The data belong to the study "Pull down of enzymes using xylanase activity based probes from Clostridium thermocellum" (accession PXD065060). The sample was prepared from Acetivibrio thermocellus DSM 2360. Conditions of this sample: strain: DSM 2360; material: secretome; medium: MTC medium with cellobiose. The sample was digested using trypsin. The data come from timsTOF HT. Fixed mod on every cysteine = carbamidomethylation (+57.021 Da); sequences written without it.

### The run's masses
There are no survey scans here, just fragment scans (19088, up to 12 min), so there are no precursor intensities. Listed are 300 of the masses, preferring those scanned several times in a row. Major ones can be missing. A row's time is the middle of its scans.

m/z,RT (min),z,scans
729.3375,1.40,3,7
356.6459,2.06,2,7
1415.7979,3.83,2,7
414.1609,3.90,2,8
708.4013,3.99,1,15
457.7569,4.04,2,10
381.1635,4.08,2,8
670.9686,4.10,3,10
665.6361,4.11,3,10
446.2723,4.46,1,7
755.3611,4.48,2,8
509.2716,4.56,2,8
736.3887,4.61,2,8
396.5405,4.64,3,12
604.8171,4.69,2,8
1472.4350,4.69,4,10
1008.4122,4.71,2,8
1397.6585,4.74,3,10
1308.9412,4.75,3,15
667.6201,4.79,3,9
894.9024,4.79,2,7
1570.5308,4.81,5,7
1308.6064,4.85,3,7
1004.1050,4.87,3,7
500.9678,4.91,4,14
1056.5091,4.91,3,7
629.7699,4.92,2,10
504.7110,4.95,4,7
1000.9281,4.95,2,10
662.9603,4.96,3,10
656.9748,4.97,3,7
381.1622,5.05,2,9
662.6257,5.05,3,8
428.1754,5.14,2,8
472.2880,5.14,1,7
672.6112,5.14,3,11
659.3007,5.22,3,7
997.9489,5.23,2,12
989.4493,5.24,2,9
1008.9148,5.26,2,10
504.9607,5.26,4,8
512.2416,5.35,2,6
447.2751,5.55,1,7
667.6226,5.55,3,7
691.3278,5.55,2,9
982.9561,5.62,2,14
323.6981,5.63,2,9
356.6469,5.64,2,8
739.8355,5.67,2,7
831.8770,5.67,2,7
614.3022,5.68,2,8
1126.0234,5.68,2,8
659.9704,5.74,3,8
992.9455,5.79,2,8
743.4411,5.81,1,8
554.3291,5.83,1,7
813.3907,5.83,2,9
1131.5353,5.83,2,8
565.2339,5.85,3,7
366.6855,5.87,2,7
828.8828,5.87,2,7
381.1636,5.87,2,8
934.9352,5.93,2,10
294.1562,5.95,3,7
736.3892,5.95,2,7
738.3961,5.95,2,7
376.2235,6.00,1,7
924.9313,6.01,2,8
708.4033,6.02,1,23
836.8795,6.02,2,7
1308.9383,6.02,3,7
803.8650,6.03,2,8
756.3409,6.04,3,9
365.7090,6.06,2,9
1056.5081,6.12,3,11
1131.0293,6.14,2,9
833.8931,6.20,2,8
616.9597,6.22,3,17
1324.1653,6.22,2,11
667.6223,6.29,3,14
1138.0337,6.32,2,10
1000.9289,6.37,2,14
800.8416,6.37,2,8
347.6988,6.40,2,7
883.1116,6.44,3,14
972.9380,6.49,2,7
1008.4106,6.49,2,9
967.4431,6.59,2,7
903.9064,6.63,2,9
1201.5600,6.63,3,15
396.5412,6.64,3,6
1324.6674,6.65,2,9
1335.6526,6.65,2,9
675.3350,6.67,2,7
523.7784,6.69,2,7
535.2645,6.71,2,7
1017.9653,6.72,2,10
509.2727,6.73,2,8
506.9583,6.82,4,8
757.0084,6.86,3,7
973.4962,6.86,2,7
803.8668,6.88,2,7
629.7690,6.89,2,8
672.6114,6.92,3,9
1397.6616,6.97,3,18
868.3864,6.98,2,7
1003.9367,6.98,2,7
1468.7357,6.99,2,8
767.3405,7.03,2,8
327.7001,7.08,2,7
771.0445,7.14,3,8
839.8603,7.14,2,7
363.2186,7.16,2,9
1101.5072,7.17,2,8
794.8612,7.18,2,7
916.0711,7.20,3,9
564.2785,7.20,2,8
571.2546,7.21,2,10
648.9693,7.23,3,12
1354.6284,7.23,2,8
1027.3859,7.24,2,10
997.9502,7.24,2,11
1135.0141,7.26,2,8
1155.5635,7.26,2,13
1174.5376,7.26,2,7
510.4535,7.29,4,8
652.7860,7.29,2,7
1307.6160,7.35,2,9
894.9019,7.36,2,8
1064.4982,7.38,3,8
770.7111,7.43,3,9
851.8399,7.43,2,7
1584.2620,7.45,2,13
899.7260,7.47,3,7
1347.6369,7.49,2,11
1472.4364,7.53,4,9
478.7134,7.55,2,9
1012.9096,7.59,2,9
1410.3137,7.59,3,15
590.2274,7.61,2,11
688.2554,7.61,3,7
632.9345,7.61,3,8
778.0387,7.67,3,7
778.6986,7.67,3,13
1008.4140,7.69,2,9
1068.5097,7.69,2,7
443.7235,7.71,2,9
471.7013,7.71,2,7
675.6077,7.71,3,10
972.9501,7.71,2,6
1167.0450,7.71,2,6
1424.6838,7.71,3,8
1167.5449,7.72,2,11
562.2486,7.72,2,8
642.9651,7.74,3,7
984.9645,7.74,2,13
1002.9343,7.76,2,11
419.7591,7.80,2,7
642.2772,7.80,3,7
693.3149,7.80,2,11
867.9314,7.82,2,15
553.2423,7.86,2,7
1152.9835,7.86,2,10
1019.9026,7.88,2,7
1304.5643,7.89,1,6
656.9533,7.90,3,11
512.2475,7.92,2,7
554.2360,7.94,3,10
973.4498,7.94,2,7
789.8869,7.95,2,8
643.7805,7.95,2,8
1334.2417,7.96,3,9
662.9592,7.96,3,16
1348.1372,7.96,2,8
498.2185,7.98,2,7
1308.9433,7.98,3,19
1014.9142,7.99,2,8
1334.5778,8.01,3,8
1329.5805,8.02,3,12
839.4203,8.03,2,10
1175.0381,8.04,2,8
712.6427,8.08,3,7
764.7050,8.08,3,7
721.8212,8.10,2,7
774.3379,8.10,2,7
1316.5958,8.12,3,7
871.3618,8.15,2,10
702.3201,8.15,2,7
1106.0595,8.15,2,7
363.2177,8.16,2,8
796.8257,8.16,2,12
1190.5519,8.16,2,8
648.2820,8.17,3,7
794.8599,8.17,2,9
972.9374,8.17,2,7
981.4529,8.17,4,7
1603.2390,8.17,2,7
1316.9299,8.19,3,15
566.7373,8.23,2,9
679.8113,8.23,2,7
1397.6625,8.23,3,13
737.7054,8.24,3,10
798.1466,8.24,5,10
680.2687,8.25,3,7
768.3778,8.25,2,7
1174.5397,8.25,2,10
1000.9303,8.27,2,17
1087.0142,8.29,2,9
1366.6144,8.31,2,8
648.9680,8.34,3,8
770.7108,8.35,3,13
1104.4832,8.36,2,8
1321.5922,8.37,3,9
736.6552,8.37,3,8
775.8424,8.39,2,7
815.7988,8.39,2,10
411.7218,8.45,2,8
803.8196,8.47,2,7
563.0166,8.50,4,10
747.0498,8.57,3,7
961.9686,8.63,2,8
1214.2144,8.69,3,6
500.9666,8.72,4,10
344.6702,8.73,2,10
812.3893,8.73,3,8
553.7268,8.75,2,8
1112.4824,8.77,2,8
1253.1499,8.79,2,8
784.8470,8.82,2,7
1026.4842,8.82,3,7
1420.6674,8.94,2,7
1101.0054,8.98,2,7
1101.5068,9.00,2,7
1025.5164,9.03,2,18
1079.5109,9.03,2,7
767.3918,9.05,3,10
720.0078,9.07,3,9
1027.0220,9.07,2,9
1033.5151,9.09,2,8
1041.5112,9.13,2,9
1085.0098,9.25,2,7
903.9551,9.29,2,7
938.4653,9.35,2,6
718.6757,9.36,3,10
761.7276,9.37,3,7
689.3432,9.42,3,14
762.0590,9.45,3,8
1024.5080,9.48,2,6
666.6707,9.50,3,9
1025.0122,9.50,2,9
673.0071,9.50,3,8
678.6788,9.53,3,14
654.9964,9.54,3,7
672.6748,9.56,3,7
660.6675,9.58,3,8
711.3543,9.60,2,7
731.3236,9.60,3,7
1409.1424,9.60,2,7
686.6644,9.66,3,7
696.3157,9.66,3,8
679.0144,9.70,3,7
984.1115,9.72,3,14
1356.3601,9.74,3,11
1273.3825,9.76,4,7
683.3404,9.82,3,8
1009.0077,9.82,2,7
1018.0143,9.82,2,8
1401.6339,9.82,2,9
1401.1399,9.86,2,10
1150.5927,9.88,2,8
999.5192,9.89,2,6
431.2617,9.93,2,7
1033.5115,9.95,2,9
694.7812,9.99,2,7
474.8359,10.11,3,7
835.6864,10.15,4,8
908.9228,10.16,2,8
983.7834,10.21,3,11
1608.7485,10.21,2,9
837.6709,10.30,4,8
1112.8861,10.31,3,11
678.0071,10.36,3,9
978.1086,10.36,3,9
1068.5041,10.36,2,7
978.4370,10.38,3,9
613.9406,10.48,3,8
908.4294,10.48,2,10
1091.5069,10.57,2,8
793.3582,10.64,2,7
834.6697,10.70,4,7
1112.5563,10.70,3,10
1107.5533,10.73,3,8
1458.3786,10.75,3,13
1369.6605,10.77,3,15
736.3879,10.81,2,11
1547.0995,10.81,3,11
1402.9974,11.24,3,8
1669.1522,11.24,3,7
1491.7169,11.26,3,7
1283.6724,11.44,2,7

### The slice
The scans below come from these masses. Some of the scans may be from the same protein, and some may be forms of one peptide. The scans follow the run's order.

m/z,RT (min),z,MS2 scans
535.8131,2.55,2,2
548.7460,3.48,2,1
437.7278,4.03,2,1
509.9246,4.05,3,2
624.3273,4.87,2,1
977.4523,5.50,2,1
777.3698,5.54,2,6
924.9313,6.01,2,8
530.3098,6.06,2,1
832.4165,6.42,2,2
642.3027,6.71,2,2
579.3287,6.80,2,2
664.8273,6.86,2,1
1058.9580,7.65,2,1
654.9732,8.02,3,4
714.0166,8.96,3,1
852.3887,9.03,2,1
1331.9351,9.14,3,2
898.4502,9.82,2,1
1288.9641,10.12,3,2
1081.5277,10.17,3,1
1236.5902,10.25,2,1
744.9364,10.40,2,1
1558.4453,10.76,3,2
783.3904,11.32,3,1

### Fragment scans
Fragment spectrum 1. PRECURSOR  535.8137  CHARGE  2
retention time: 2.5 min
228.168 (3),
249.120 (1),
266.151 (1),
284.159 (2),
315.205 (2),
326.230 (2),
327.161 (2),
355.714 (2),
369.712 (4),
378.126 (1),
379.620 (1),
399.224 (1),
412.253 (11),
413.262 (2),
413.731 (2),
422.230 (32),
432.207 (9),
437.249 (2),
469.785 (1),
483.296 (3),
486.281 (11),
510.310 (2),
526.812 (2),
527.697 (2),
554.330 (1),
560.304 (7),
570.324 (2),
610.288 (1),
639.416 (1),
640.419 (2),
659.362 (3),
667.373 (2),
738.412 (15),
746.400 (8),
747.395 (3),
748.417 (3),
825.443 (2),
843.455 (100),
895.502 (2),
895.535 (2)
Assignment: VKPDIEITR [low, 50%]
Ion assignments:
746.400 → y6
843.455 → y7
422.230 → y7++
486.281 → y8++
228.168 → b2
825.443 → y7-H2O
526.812 → parent-H2O++

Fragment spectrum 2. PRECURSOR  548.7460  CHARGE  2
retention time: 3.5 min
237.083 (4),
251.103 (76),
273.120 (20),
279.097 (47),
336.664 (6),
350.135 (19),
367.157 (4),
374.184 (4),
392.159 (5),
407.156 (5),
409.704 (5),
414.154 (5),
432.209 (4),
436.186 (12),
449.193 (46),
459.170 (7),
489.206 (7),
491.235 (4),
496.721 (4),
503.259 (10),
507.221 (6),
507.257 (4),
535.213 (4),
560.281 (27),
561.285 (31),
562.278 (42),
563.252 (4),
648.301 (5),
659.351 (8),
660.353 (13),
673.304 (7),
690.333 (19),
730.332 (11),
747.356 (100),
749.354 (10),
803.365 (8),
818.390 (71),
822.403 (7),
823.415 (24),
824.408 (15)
Assignment: DYAGQINCR [very high, 99%]
Ion assignments:
449.193 → y3
562.278 → y4
690.333 → y5
747.356 → y6
374.184 → y6++
818.390 → y7
409.704 → y7++
491.235 → y8++
279.097 → b2
350.135 → b3
407.156 → b4
535.213 → b5
648.301 → b6
673.304 → y5-NH3
730.332 → y6-NH3
251.103 → a2
507.221 → a5

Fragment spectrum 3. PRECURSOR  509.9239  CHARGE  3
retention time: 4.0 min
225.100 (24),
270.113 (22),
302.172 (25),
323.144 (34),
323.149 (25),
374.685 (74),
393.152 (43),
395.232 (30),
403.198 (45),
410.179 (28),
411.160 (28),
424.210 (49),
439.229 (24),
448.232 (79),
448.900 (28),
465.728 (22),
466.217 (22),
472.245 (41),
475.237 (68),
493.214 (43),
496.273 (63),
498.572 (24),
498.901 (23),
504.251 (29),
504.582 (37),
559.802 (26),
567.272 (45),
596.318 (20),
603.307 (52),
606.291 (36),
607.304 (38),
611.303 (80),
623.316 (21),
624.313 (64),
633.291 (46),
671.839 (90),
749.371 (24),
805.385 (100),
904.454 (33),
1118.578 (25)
Assignment: AQRGFSARSACSAR selected as M+3 [low, 60%]
Ion assignments:
493.214 → y4
472.245 → b9-H2O++

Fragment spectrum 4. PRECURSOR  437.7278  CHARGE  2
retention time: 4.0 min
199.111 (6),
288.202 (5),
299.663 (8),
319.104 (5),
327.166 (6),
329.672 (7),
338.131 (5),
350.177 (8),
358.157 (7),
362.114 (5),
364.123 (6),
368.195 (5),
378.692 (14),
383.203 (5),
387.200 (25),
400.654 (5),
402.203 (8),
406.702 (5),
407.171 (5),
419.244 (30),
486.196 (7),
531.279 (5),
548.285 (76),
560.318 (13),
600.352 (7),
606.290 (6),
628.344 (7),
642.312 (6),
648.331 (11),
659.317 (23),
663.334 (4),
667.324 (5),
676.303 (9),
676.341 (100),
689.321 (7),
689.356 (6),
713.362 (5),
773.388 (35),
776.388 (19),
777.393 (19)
Assignment: TPQEMLR [very high, 99%]
Ion assignments:
288.202 → y2
419.244 → y3
548.285 → y4
676.341 → y5
773.388 → y6
387.200 → y6++
199.111 → b2
327.166 → b3
659.317 → y5-NH3
329.672 → y5-H2O++
378.692 → y6-NH3++
486.196 → int PQEM

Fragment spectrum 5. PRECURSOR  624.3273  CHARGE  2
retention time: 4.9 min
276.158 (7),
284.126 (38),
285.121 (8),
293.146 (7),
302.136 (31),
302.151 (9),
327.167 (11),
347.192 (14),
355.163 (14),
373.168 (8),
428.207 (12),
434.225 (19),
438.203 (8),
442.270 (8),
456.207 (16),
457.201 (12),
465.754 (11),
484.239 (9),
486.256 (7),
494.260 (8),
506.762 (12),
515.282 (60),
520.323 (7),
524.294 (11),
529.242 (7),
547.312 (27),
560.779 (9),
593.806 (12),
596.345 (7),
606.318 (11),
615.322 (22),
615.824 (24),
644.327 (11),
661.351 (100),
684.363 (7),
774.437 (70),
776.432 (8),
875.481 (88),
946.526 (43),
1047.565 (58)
Assignment: AETATINLSAEK [very high, 99%]
Ion assignments:
276.158 → y2
347.192 → y3
434.225 → y4
547.312 → y5
661.351 → y6
774.437 → y7
875.481 → y8
946.526 → y9
1047.565 → y10
524.294 → y10++
302.136 → b3
373.168 → b4
644.327 → y6-NH3
515.282 → y10-H2O++
284.126 → b3-H2O
355.163 → b4-H2O
456.207 → b5-H2O
615.322 → parent-H2O++
615.824 → parent-NH3++
442.270 → int TINL

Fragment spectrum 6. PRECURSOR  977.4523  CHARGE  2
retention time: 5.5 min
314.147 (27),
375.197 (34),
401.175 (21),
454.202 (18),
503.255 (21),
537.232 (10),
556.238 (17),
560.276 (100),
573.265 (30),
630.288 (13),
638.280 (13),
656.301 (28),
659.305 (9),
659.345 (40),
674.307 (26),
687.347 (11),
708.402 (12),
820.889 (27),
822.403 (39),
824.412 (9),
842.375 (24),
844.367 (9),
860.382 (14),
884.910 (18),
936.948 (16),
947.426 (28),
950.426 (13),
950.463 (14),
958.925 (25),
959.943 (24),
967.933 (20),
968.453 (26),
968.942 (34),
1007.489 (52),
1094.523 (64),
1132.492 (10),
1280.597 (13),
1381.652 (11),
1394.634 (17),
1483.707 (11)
Assignment: NAQSATTWSGQYVGGAEAR [moderate, 75%]
Ion assignments:
375.197 → y3
503.255 → y5
560.276 → y6
659.345 → y7
822.403 → y8
950.463 → y9
1007.489 → y10
1094.523 → y11
1280.597 → y12
1381.652 → y13
820.889 → y16++
884.910 → y17++
314.147 → b3
401.175 → b4
573.265 → b6
674.307 → b7
860.382 → b8
947.426 → b9
1132.492 → b11
1394.634 → b13
454.202 → b5-H2O
556.238 → b6-NH3
656.301 → b7-H2O
842.375 → b8-H2O
968.453 → parent-H2O++
968.942 → parent-NH3++

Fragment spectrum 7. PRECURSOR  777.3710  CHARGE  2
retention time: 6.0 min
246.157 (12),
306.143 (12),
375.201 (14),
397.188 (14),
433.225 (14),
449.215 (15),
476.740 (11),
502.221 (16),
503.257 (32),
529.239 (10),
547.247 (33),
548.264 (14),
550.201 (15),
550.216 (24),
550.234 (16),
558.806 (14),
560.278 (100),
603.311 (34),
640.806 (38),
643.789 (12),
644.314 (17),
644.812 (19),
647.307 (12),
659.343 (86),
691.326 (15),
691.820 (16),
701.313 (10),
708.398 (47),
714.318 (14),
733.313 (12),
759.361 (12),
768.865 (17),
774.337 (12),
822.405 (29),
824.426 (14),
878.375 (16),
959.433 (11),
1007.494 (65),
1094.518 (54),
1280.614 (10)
Assignment: ATTWSGQYVGGAEAR [very high, 99%]
Ion assignments:
246.157 → y2
375.201 → y3
503.257 → y5
560.278 → y6
659.343 → y7
822.405 → y8
1007.494 → y10
1094.518 → y11
1280.614 → y12
640.806 → y12++
691.326 → y13++
547.247 → b5
529.239 → b5-H2O
714.318 → b7-H2O
878.375 → b8-NH3
768.865 → parent-NH3++

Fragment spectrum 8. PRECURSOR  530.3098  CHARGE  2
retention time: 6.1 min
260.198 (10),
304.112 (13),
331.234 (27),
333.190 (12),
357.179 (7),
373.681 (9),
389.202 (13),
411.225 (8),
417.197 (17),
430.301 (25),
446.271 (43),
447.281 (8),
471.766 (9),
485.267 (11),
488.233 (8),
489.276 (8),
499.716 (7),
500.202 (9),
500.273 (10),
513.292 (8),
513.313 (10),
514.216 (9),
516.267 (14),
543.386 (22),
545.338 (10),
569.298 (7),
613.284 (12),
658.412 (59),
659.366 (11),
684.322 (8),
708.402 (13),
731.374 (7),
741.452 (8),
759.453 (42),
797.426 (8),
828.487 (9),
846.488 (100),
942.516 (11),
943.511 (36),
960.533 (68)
Assignment: VNSTDLVALK [high, 95%] or VNSTDLGILK [very low, 5%]
Ion assignments (best match):
260.198 → y2
331.234 → y3
430.301 → y4
543.386 → y5
658.412 → y6
759.453 → y7
846.488 → y8
960.533 → y9
741.452 → y7-H2O
828.487 → y8-H2O
942.516 → y9-H2O
943.511 → y9-NH3
471.766 → y9-H2O++
500.202 → b5-NH3
613.284 → b6-NH3
304.112 → int STD
417.197 → int STDL

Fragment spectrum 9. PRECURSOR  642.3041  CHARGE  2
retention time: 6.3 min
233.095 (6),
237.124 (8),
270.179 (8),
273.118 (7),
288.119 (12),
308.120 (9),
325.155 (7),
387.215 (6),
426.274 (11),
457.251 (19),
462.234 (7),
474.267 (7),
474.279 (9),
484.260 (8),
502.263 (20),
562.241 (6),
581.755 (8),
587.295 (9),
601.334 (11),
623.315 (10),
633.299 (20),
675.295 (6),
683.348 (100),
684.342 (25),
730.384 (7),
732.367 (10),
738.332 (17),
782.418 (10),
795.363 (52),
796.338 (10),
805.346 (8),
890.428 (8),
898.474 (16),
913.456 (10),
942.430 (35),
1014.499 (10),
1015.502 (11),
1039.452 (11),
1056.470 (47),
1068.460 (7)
Assignment: NINFGN[+0.9840]GANSFK [high, 90%]
Ion assignments:
623.315 → y6
738.332 → y7
795.363 → y8
942.430 → y9
1056.470 → y10
1039.452 → y10-NH3
325.155 → b3-NH3
633.299 → parent-H2O++
273.118 → int ANS

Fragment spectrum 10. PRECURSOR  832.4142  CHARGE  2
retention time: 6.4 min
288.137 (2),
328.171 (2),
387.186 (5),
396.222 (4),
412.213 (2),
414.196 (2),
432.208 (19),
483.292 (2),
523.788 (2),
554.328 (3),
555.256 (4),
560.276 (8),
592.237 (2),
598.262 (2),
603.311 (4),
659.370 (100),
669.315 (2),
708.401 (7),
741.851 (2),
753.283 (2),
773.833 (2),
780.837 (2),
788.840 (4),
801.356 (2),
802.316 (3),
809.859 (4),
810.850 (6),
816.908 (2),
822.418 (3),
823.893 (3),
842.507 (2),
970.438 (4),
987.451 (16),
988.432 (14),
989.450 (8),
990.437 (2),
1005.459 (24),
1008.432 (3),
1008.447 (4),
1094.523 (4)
Assignment: unassigned

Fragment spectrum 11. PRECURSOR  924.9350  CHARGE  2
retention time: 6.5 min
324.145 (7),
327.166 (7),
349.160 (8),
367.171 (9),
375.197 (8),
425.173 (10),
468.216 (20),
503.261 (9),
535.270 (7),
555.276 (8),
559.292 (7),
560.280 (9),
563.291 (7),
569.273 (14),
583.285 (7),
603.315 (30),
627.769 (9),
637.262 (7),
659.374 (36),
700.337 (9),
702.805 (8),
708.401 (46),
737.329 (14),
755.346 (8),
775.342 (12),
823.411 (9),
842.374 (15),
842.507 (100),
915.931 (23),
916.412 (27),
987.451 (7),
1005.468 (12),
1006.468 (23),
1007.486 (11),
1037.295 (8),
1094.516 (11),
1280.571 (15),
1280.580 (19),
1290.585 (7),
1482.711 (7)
Compared with scan 7, this peptide measures about 295.13 Da heavier. The peaks in common include scan 7's y3, y5, y6, y10 and y11. Shifted by that mass: that scan's b5 to 842.374 (b8 here).
Assignment: AHSATTWSGQYVGGAEAR [high, 90%]
Ion assignments:
375.197 → y3
503.261 → y5
560.280 → y6
1007.486 → y10
1094.516 → y11
1280.580 → y12
1482.711 → y14
367.171 → b4
468.216 → b5
569.273 → b6
755.346 → b7
842.374 → b8
349.160 → b4-H2O
737.329 → b7-H2O
915.931 → parent-H2O++
916.412 → parent-NH3++

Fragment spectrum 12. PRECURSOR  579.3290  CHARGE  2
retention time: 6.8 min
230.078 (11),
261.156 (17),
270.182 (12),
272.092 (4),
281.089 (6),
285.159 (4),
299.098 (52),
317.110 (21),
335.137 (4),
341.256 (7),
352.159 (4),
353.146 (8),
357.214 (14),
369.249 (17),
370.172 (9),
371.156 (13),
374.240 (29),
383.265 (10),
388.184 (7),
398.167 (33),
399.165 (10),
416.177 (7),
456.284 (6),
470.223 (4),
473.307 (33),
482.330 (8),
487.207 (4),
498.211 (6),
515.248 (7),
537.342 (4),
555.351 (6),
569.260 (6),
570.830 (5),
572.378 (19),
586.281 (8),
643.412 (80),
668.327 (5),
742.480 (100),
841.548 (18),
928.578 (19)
Assignment: DNSVVAVVINK [very high, 99%]
Ion assignments:
261.156 → y2
374.240 → y3
473.307 → y4
572.378 → y5
643.412 → y6
742.480 → y7
841.548 → y8
928.578 → y9
230.078 → b2
317.110 → b3
416.177 → b4
515.248 → b5
586.281 → b6
357.214 → y3-NH3
456.284 → y4-NH3
555.351 → y5-NH3
299.098 → b3-H2O
398.167 → b4-H2O
498.211 → b5-NH3
569.260 → b6-NH3
668.327 → b7-NH3
388.184 → a4
270.182 → int VVA
369.249 → int VVAV
383.265 → int AVVI

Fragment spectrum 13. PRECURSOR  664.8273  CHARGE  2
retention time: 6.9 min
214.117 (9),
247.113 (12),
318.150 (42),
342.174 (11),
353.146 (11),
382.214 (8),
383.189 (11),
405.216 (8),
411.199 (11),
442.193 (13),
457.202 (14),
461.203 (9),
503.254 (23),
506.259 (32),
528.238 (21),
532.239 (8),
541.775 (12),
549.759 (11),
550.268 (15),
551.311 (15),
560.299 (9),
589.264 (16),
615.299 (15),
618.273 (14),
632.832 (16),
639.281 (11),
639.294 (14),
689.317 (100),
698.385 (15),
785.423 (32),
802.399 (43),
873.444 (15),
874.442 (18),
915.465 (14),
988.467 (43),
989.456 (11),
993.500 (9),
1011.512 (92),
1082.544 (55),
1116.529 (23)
Assignment: VM[+15.9949]APESFQYLK [very high, 99%]
Ion assignments:
551.311 → y4
698.385 → y5
785.423 → y6
1011.512 → y8
506.259 → y8++
1082.544 → y9
541.775 → y9++
615.299 → y10++
247.113 → b2
318.150 → b3
993.500 → y8-H2O
632.832 → parent-CH4SO++
405.216 → int QYL
461.203 → int PESF
589.264 → int PESFQ

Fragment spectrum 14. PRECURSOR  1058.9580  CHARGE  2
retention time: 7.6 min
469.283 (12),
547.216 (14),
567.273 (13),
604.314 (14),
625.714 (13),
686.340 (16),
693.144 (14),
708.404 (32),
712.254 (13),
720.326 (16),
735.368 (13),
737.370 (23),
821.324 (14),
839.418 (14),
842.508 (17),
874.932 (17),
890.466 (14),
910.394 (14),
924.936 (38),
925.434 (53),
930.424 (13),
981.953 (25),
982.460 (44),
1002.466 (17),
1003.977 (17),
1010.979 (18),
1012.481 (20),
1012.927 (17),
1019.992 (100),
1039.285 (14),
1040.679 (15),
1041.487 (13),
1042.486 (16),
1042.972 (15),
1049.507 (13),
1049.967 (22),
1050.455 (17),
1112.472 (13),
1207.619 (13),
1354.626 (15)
Assignment: YGDLNGDGNVN[+0.9840]STDSTLMSR [very low, 30%] or YGDLN[+0.9840]GDGNVNSTDSTLMSR [very low, 20%]
Ion assignments (best match):
1112.472 → y10
1049.967 → parent-H2O++
1050.455 → parent-NH3++

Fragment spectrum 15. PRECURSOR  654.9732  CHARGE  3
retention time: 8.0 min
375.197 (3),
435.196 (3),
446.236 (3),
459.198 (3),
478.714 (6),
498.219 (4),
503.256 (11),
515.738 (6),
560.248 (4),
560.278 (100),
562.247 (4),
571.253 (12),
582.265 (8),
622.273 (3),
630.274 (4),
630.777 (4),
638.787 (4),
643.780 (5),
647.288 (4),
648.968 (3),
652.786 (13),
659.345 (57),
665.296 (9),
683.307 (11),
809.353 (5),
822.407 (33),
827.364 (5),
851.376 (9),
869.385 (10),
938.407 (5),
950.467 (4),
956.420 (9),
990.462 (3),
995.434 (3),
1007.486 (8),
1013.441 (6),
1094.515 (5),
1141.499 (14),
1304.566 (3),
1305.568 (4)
Against scan 11, this peptide measures about 114.04 Da heavier. Recurring here: scan 11's y3, y5, y6, y10 and y11. Moved by the same mass: scan 11's b5 to 582.265 (b6 here), b6 to 683.307 (b7 here), b7 to 869.385 (b8 here), b8 to 956.420 (b9 here).
Assignment: NAHSATTWSGQYVGGAEAR [very high, 99%]
Ion assignments:
375.197 → y3
446.236 → y4
503.256 → y5
560.278 → y6
659.345 → y7
822.407 → y8
950.467 → y9
1007.486 → y10
1094.515 → y11
582.265 → b6
683.307 → b7
869.385 → b8
435.196 → b8++
956.420 → b9
478.714 → b9++
1013.441 → b10
1141.499 → b11
571.253 → b11++
1304.566 → b12
652.786 → b12++
990.462 → y10-NH3
665.296 → b7-H2O
851.376 → b8-H2O
938.407 → b9-H2O
995.434 → b10-H2O
498.219 → b10-H2O++
562.247 → b11-H2O++
643.780 → b12-H2O++
648.968 → parent-H2O+++
459.198 → int WSGQ
1305.568 → b12 13C

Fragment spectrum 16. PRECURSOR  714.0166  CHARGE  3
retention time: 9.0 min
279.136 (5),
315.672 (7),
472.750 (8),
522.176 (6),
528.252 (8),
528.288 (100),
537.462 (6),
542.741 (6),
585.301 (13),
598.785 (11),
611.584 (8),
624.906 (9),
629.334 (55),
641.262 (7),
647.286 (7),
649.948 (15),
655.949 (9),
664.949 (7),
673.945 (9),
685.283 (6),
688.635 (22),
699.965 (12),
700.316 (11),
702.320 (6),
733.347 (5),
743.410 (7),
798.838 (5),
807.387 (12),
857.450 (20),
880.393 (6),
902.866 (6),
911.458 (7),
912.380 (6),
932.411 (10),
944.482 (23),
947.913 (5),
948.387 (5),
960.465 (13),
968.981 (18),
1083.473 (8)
Assignment: GFGGMNHPVWISDLTPQQR [high, 90%]
Ion assignments:
528.288 → y4
629.334 → y5
857.450 → y7
944.482 → y8
472.750 → y8++
911.458 → y15++
1083.473 → b10
598.785 → b11++
880.393 → b9-NH3

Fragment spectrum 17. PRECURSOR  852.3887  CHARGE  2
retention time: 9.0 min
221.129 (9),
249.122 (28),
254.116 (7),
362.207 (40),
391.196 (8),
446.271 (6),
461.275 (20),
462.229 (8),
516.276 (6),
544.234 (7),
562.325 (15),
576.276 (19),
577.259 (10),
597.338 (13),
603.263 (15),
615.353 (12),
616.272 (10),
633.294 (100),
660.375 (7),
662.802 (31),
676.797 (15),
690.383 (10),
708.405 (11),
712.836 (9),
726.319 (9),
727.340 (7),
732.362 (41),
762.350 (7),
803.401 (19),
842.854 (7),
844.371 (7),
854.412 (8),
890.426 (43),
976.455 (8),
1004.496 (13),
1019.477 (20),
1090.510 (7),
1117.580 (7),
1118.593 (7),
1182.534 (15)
Assignment: YGDYVQHLNDFVAY [low, 50%]
Ion assignments:
726.319 → b6
976.455 → b8
1090.510 → b9
603.263 → b10++
676.797 → b11++
762.350 → y13-NH3++

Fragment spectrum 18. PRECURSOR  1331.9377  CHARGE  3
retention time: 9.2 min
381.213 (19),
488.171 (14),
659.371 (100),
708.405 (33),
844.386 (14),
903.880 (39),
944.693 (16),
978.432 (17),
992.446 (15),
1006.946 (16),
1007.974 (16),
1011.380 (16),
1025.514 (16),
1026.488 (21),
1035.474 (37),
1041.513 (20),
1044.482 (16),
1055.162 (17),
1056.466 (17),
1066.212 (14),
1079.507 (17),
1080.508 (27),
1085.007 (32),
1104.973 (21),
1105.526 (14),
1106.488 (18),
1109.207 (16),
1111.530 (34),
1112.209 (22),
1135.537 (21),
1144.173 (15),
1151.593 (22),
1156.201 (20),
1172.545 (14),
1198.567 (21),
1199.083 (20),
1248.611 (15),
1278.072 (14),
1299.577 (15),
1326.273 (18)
Assignment: unknown

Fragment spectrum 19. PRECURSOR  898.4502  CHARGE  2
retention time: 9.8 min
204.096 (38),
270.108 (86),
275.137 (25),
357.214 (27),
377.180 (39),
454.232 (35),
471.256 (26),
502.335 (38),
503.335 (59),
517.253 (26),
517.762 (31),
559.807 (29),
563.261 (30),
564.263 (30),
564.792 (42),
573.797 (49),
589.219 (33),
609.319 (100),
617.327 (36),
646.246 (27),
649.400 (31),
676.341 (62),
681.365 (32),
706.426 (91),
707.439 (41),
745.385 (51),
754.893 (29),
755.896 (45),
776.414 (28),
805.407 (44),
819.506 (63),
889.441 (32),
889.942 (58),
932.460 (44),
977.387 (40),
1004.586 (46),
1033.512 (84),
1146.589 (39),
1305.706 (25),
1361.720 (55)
Assignment: DTAFGNGEGQLGFTILR [high, 90%]
Ion assignments:
502.335 → y4
649.400 → y5
706.426 → y6
819.506 → y7
1004.586 → y9
1361.720 → y13
681.365 → y13++
754.893 → y14++
977.387 → b10
270.108 → b3-H2O
589.219 → b6-NH3
646.246 → b7-NH3
889.441 → parent-H2O++
889.942 → parent-NH3++
377.180 → int TAFG

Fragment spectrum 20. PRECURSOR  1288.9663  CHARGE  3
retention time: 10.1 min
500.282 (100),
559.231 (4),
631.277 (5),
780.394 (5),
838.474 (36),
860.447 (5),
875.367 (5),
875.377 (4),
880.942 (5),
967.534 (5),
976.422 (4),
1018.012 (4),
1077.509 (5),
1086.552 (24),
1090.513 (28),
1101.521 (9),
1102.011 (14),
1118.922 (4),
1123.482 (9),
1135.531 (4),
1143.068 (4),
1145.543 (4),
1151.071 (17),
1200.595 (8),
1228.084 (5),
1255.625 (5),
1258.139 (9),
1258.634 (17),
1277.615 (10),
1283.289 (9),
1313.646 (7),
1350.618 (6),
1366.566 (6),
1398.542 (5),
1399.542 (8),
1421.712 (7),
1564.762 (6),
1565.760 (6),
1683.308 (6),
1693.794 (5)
Assignment: ESDINASGTTFQVTLEPQSVTTFVGGGSSEPQIPVER [high, 90%]
Ion assignments:
500.282 → y4
838.474 → y7
967.534 → y8
1255.625 → y12
880.942 → y17++
1086.552 → y21++
1151.071 → y22++
1258.139 → y24++
559.231 → b5
875.377 → b9
976.422 → b10
1123.482 → b11
1350.618 → b13
1564.762 → b15
1693.794 → b16
1283.289 → parent-NH3+++
1258.634 → y24++ 13C
1565.760 → b15 13C

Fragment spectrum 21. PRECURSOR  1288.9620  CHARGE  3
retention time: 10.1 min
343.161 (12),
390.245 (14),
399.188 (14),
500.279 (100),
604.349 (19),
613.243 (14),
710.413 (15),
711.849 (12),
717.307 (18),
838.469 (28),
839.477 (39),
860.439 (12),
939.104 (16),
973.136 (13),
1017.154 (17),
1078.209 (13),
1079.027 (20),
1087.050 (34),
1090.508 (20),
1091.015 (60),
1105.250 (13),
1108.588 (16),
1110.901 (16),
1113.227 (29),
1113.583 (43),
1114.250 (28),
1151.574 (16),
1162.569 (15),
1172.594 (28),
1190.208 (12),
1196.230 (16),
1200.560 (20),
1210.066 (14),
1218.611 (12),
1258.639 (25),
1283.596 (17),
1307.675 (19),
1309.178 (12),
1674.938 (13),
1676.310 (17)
Assignment: ESDINASGTTFQVTLEPQSVTTFVGGGSSEPQIPVER [low, 60%]
Ion assignments:
500.279 → y4
838.469 → y7
1307.675 → y25++
717.307 → b7
613.243 → b6-NH3
343.161 → int DIN

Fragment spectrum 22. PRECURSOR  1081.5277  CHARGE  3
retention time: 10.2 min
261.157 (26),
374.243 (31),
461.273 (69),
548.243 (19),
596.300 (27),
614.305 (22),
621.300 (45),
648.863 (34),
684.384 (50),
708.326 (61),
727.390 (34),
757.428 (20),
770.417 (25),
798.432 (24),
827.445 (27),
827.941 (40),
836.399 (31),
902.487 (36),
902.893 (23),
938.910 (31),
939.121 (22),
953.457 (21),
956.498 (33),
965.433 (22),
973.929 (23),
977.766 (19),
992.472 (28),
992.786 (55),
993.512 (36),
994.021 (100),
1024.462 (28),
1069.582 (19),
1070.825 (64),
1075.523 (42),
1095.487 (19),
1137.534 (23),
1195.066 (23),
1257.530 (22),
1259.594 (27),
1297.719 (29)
Assignment: LGSPTGTLAGTLQVAATGGFNAYEEQSCSINK [high, 90%]
Ion assignments:
261.157 → y2
374.243 → y3
461.273 → y4
621.300 → y5
708.326 → y6
836.399 → y7
965.433 → y8
1257.530 → y10
902.893 → y16++
973.929 → y18++
614.305 → b7
727.390 → b8
798.432 → b9
956.498 → b11
1069.582 → b12
596.300 → b7-H2O
1075.523 → parent-H2O+++

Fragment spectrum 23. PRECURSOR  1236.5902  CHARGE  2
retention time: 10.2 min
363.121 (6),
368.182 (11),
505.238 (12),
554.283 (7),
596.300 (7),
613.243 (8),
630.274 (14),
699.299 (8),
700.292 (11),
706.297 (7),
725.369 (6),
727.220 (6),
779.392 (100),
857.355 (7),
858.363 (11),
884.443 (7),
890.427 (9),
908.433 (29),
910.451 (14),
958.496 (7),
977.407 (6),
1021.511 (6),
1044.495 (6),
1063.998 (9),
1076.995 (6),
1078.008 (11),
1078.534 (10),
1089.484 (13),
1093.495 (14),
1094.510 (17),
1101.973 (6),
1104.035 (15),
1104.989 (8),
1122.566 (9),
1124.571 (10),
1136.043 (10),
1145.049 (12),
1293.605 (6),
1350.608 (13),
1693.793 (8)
Assignment: ESDINASGTTFQVTLEPQSVTTF [high, 90%]
Ion assignments:
368.182 → y3
554.283 → y5
779.392 → y7
908.433 → y8
1021.511 → y9
1122.566 → y10
630.274 → b6
1350.608 → b13
1693.793 → b16
890.427 → y8-H2O
613.243 → b6-NH3
699.299 → b7-H2O
857.355 → b9-H2O

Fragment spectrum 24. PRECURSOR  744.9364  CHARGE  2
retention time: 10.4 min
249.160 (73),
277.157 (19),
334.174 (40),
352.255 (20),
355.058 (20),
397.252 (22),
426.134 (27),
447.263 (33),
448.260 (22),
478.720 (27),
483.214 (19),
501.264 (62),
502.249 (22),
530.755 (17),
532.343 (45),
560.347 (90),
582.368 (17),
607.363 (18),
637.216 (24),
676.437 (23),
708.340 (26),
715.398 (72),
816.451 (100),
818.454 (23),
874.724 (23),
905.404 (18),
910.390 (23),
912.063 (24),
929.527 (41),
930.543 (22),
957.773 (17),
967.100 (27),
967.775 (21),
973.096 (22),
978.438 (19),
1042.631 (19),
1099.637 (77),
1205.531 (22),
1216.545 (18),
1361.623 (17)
Assignment: YLLGIITTLPAGEK [very high, 99%]
Ion assignments:
501.264 → y5
715.398 → y7
816.451 → y8
929.527 → y9
1042.631 → y10
1099.637 → y11
277.157 → b2
447.263 → b4
560.347 → b5
249.160 → a2

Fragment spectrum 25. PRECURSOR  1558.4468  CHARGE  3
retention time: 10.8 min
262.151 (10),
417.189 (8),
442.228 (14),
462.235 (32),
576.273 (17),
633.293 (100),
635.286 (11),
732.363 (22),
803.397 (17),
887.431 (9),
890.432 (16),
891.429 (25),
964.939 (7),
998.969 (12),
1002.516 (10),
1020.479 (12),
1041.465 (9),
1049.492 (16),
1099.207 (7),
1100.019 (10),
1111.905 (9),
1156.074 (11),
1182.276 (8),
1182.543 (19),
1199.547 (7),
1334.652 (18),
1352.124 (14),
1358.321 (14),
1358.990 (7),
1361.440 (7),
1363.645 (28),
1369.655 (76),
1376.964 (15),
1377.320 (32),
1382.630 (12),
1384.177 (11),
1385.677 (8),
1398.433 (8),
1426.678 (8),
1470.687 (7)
Assignment: none found

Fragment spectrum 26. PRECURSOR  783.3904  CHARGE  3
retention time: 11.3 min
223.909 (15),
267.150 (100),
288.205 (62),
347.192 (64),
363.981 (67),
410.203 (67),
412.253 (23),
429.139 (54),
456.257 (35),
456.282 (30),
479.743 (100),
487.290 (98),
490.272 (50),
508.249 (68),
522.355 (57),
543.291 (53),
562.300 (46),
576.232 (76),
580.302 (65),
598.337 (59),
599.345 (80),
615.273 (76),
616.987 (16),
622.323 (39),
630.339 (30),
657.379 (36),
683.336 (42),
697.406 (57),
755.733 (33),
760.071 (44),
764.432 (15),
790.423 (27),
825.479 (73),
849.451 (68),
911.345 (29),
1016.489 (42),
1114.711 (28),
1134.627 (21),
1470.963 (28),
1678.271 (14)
Assignment: DFIN[+0.9840]SELKAMRITMDEYIR selected as M+2 [very low, 35%] or DFINSELKAMRITMDEYIR selected as M+3 [very low, 10%]
Ion assignments (best match):
288.205 → y2
580.302 → y4
562.300 → y4-H2O

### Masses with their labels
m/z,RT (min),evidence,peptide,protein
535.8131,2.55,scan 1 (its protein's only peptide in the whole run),VKPDIEITR (only a guess),"S-layer domain-containing protein (A3DF71), if the peptide is right (rests on one peptide)"
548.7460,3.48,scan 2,DYAGQINCR,Carbohydrate binding family 6 (A3DJS9)
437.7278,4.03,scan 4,TPQEMLR,Carbohydrate binding family 6 (A3DJS9)
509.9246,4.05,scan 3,AQRGFSARSACSAR selected as M+3 (uncertain),-
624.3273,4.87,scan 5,AETATINLSAEK,Carbohydrate binding family 6 (A3DJS9)
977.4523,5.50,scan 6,NAQSATTWSGQYVGGAEAR (uncertain),-
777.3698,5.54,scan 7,ATTWSGQYVGGAEAR,"Streptavidin (P22629) of Streptomyces avidinii, a contaminant"
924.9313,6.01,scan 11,AHSATTWSGQYVGGAEAR,"Streptavidin (P22629) of Streptomyces avidinii, a contaminant"
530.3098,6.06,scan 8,VNSTDLVALK,Beta-xylanase (A3DIL1)
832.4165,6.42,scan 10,unknown,-
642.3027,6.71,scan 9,NINFGN[+0.9840]GANSFK,Carbohydrate binding family 6 (A3DJS9)
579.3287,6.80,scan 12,DNSVVAVVINK,Carbohydrate binding family 6 (A3DJS9)
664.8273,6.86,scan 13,VM[+15.9949]APESFQYLK,Carbohydrate binding family 6 (A3DJS9)
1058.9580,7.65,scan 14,YGDLNGDGNVN[+0.9840]STDSTLMSR (only a guess),"Carbohydrate binding family 6 (A3DJS9), if the peptide is right"
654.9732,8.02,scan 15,NAHSATTWSGQYVGGAEAR,"Streptavidin (P22629) of Streptomyces avidinii, a contaminant"
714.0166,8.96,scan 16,GFGGMNHPVWISDLTPQQR,Carbohydrate binding family 6 (A3DJS9)
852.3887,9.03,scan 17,YGDYVQHLNDFVAY (uncertain),"Carbohydrate binding family 6 (A3DJS9), if the peptide is right"
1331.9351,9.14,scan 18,unknown,-
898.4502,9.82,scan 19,DTAFGNGEGQLGFTILR,Carbohydrate binding family 6 (A3DJS9)
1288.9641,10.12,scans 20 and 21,ESDINASGTTFQVTLEPQSVTTFVGGGSSEPQIPVER,Carbohydrate binding family 6 (A3DJS9)
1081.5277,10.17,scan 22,LGSPTGTLAGTLQVAATGGFNAYEEQSCSINK,Carbohydrate binding family 6 (A3DJS9)
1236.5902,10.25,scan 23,ESDINASGTTFQVTLEPQSVTTF,Carbohydrate binding family 6 (A3DJS9)
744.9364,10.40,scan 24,YLLGIITTLPAGEK,Carbohydrate binding family 6 (A3DJS9)
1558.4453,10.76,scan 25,unknown,-
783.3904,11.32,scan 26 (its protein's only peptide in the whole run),DFIN[+0.9840]SELKAMRITMDEYIR selected as M+2 (only a guess),"PpiC-type peptidyl-prolyl cis-trans isomerase (A3DCW2), if the peptide is right (rests on one peptide)"

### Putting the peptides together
- Scans 2, 4, 5, 9, 12, 13, 16, 19, 20, 22, 23 and 24: 12 peptides of Carbohydrate binding family 6 (Cthe_3012, A3DJS9). These scans cover residues 31-42, 47-82, 180-186, 190-209, 353-363, 396-432, 475-486, 501-532 and 584-597 of its 630 residues. Scans 14, 17 and 21 may belong here too.
- Scans 7, 11 and 15: 3 peptides of Streptavidin (P22629, Streptomyces avidinii), a common contaminant. These scans cover residues 109-127 of its 183 residues.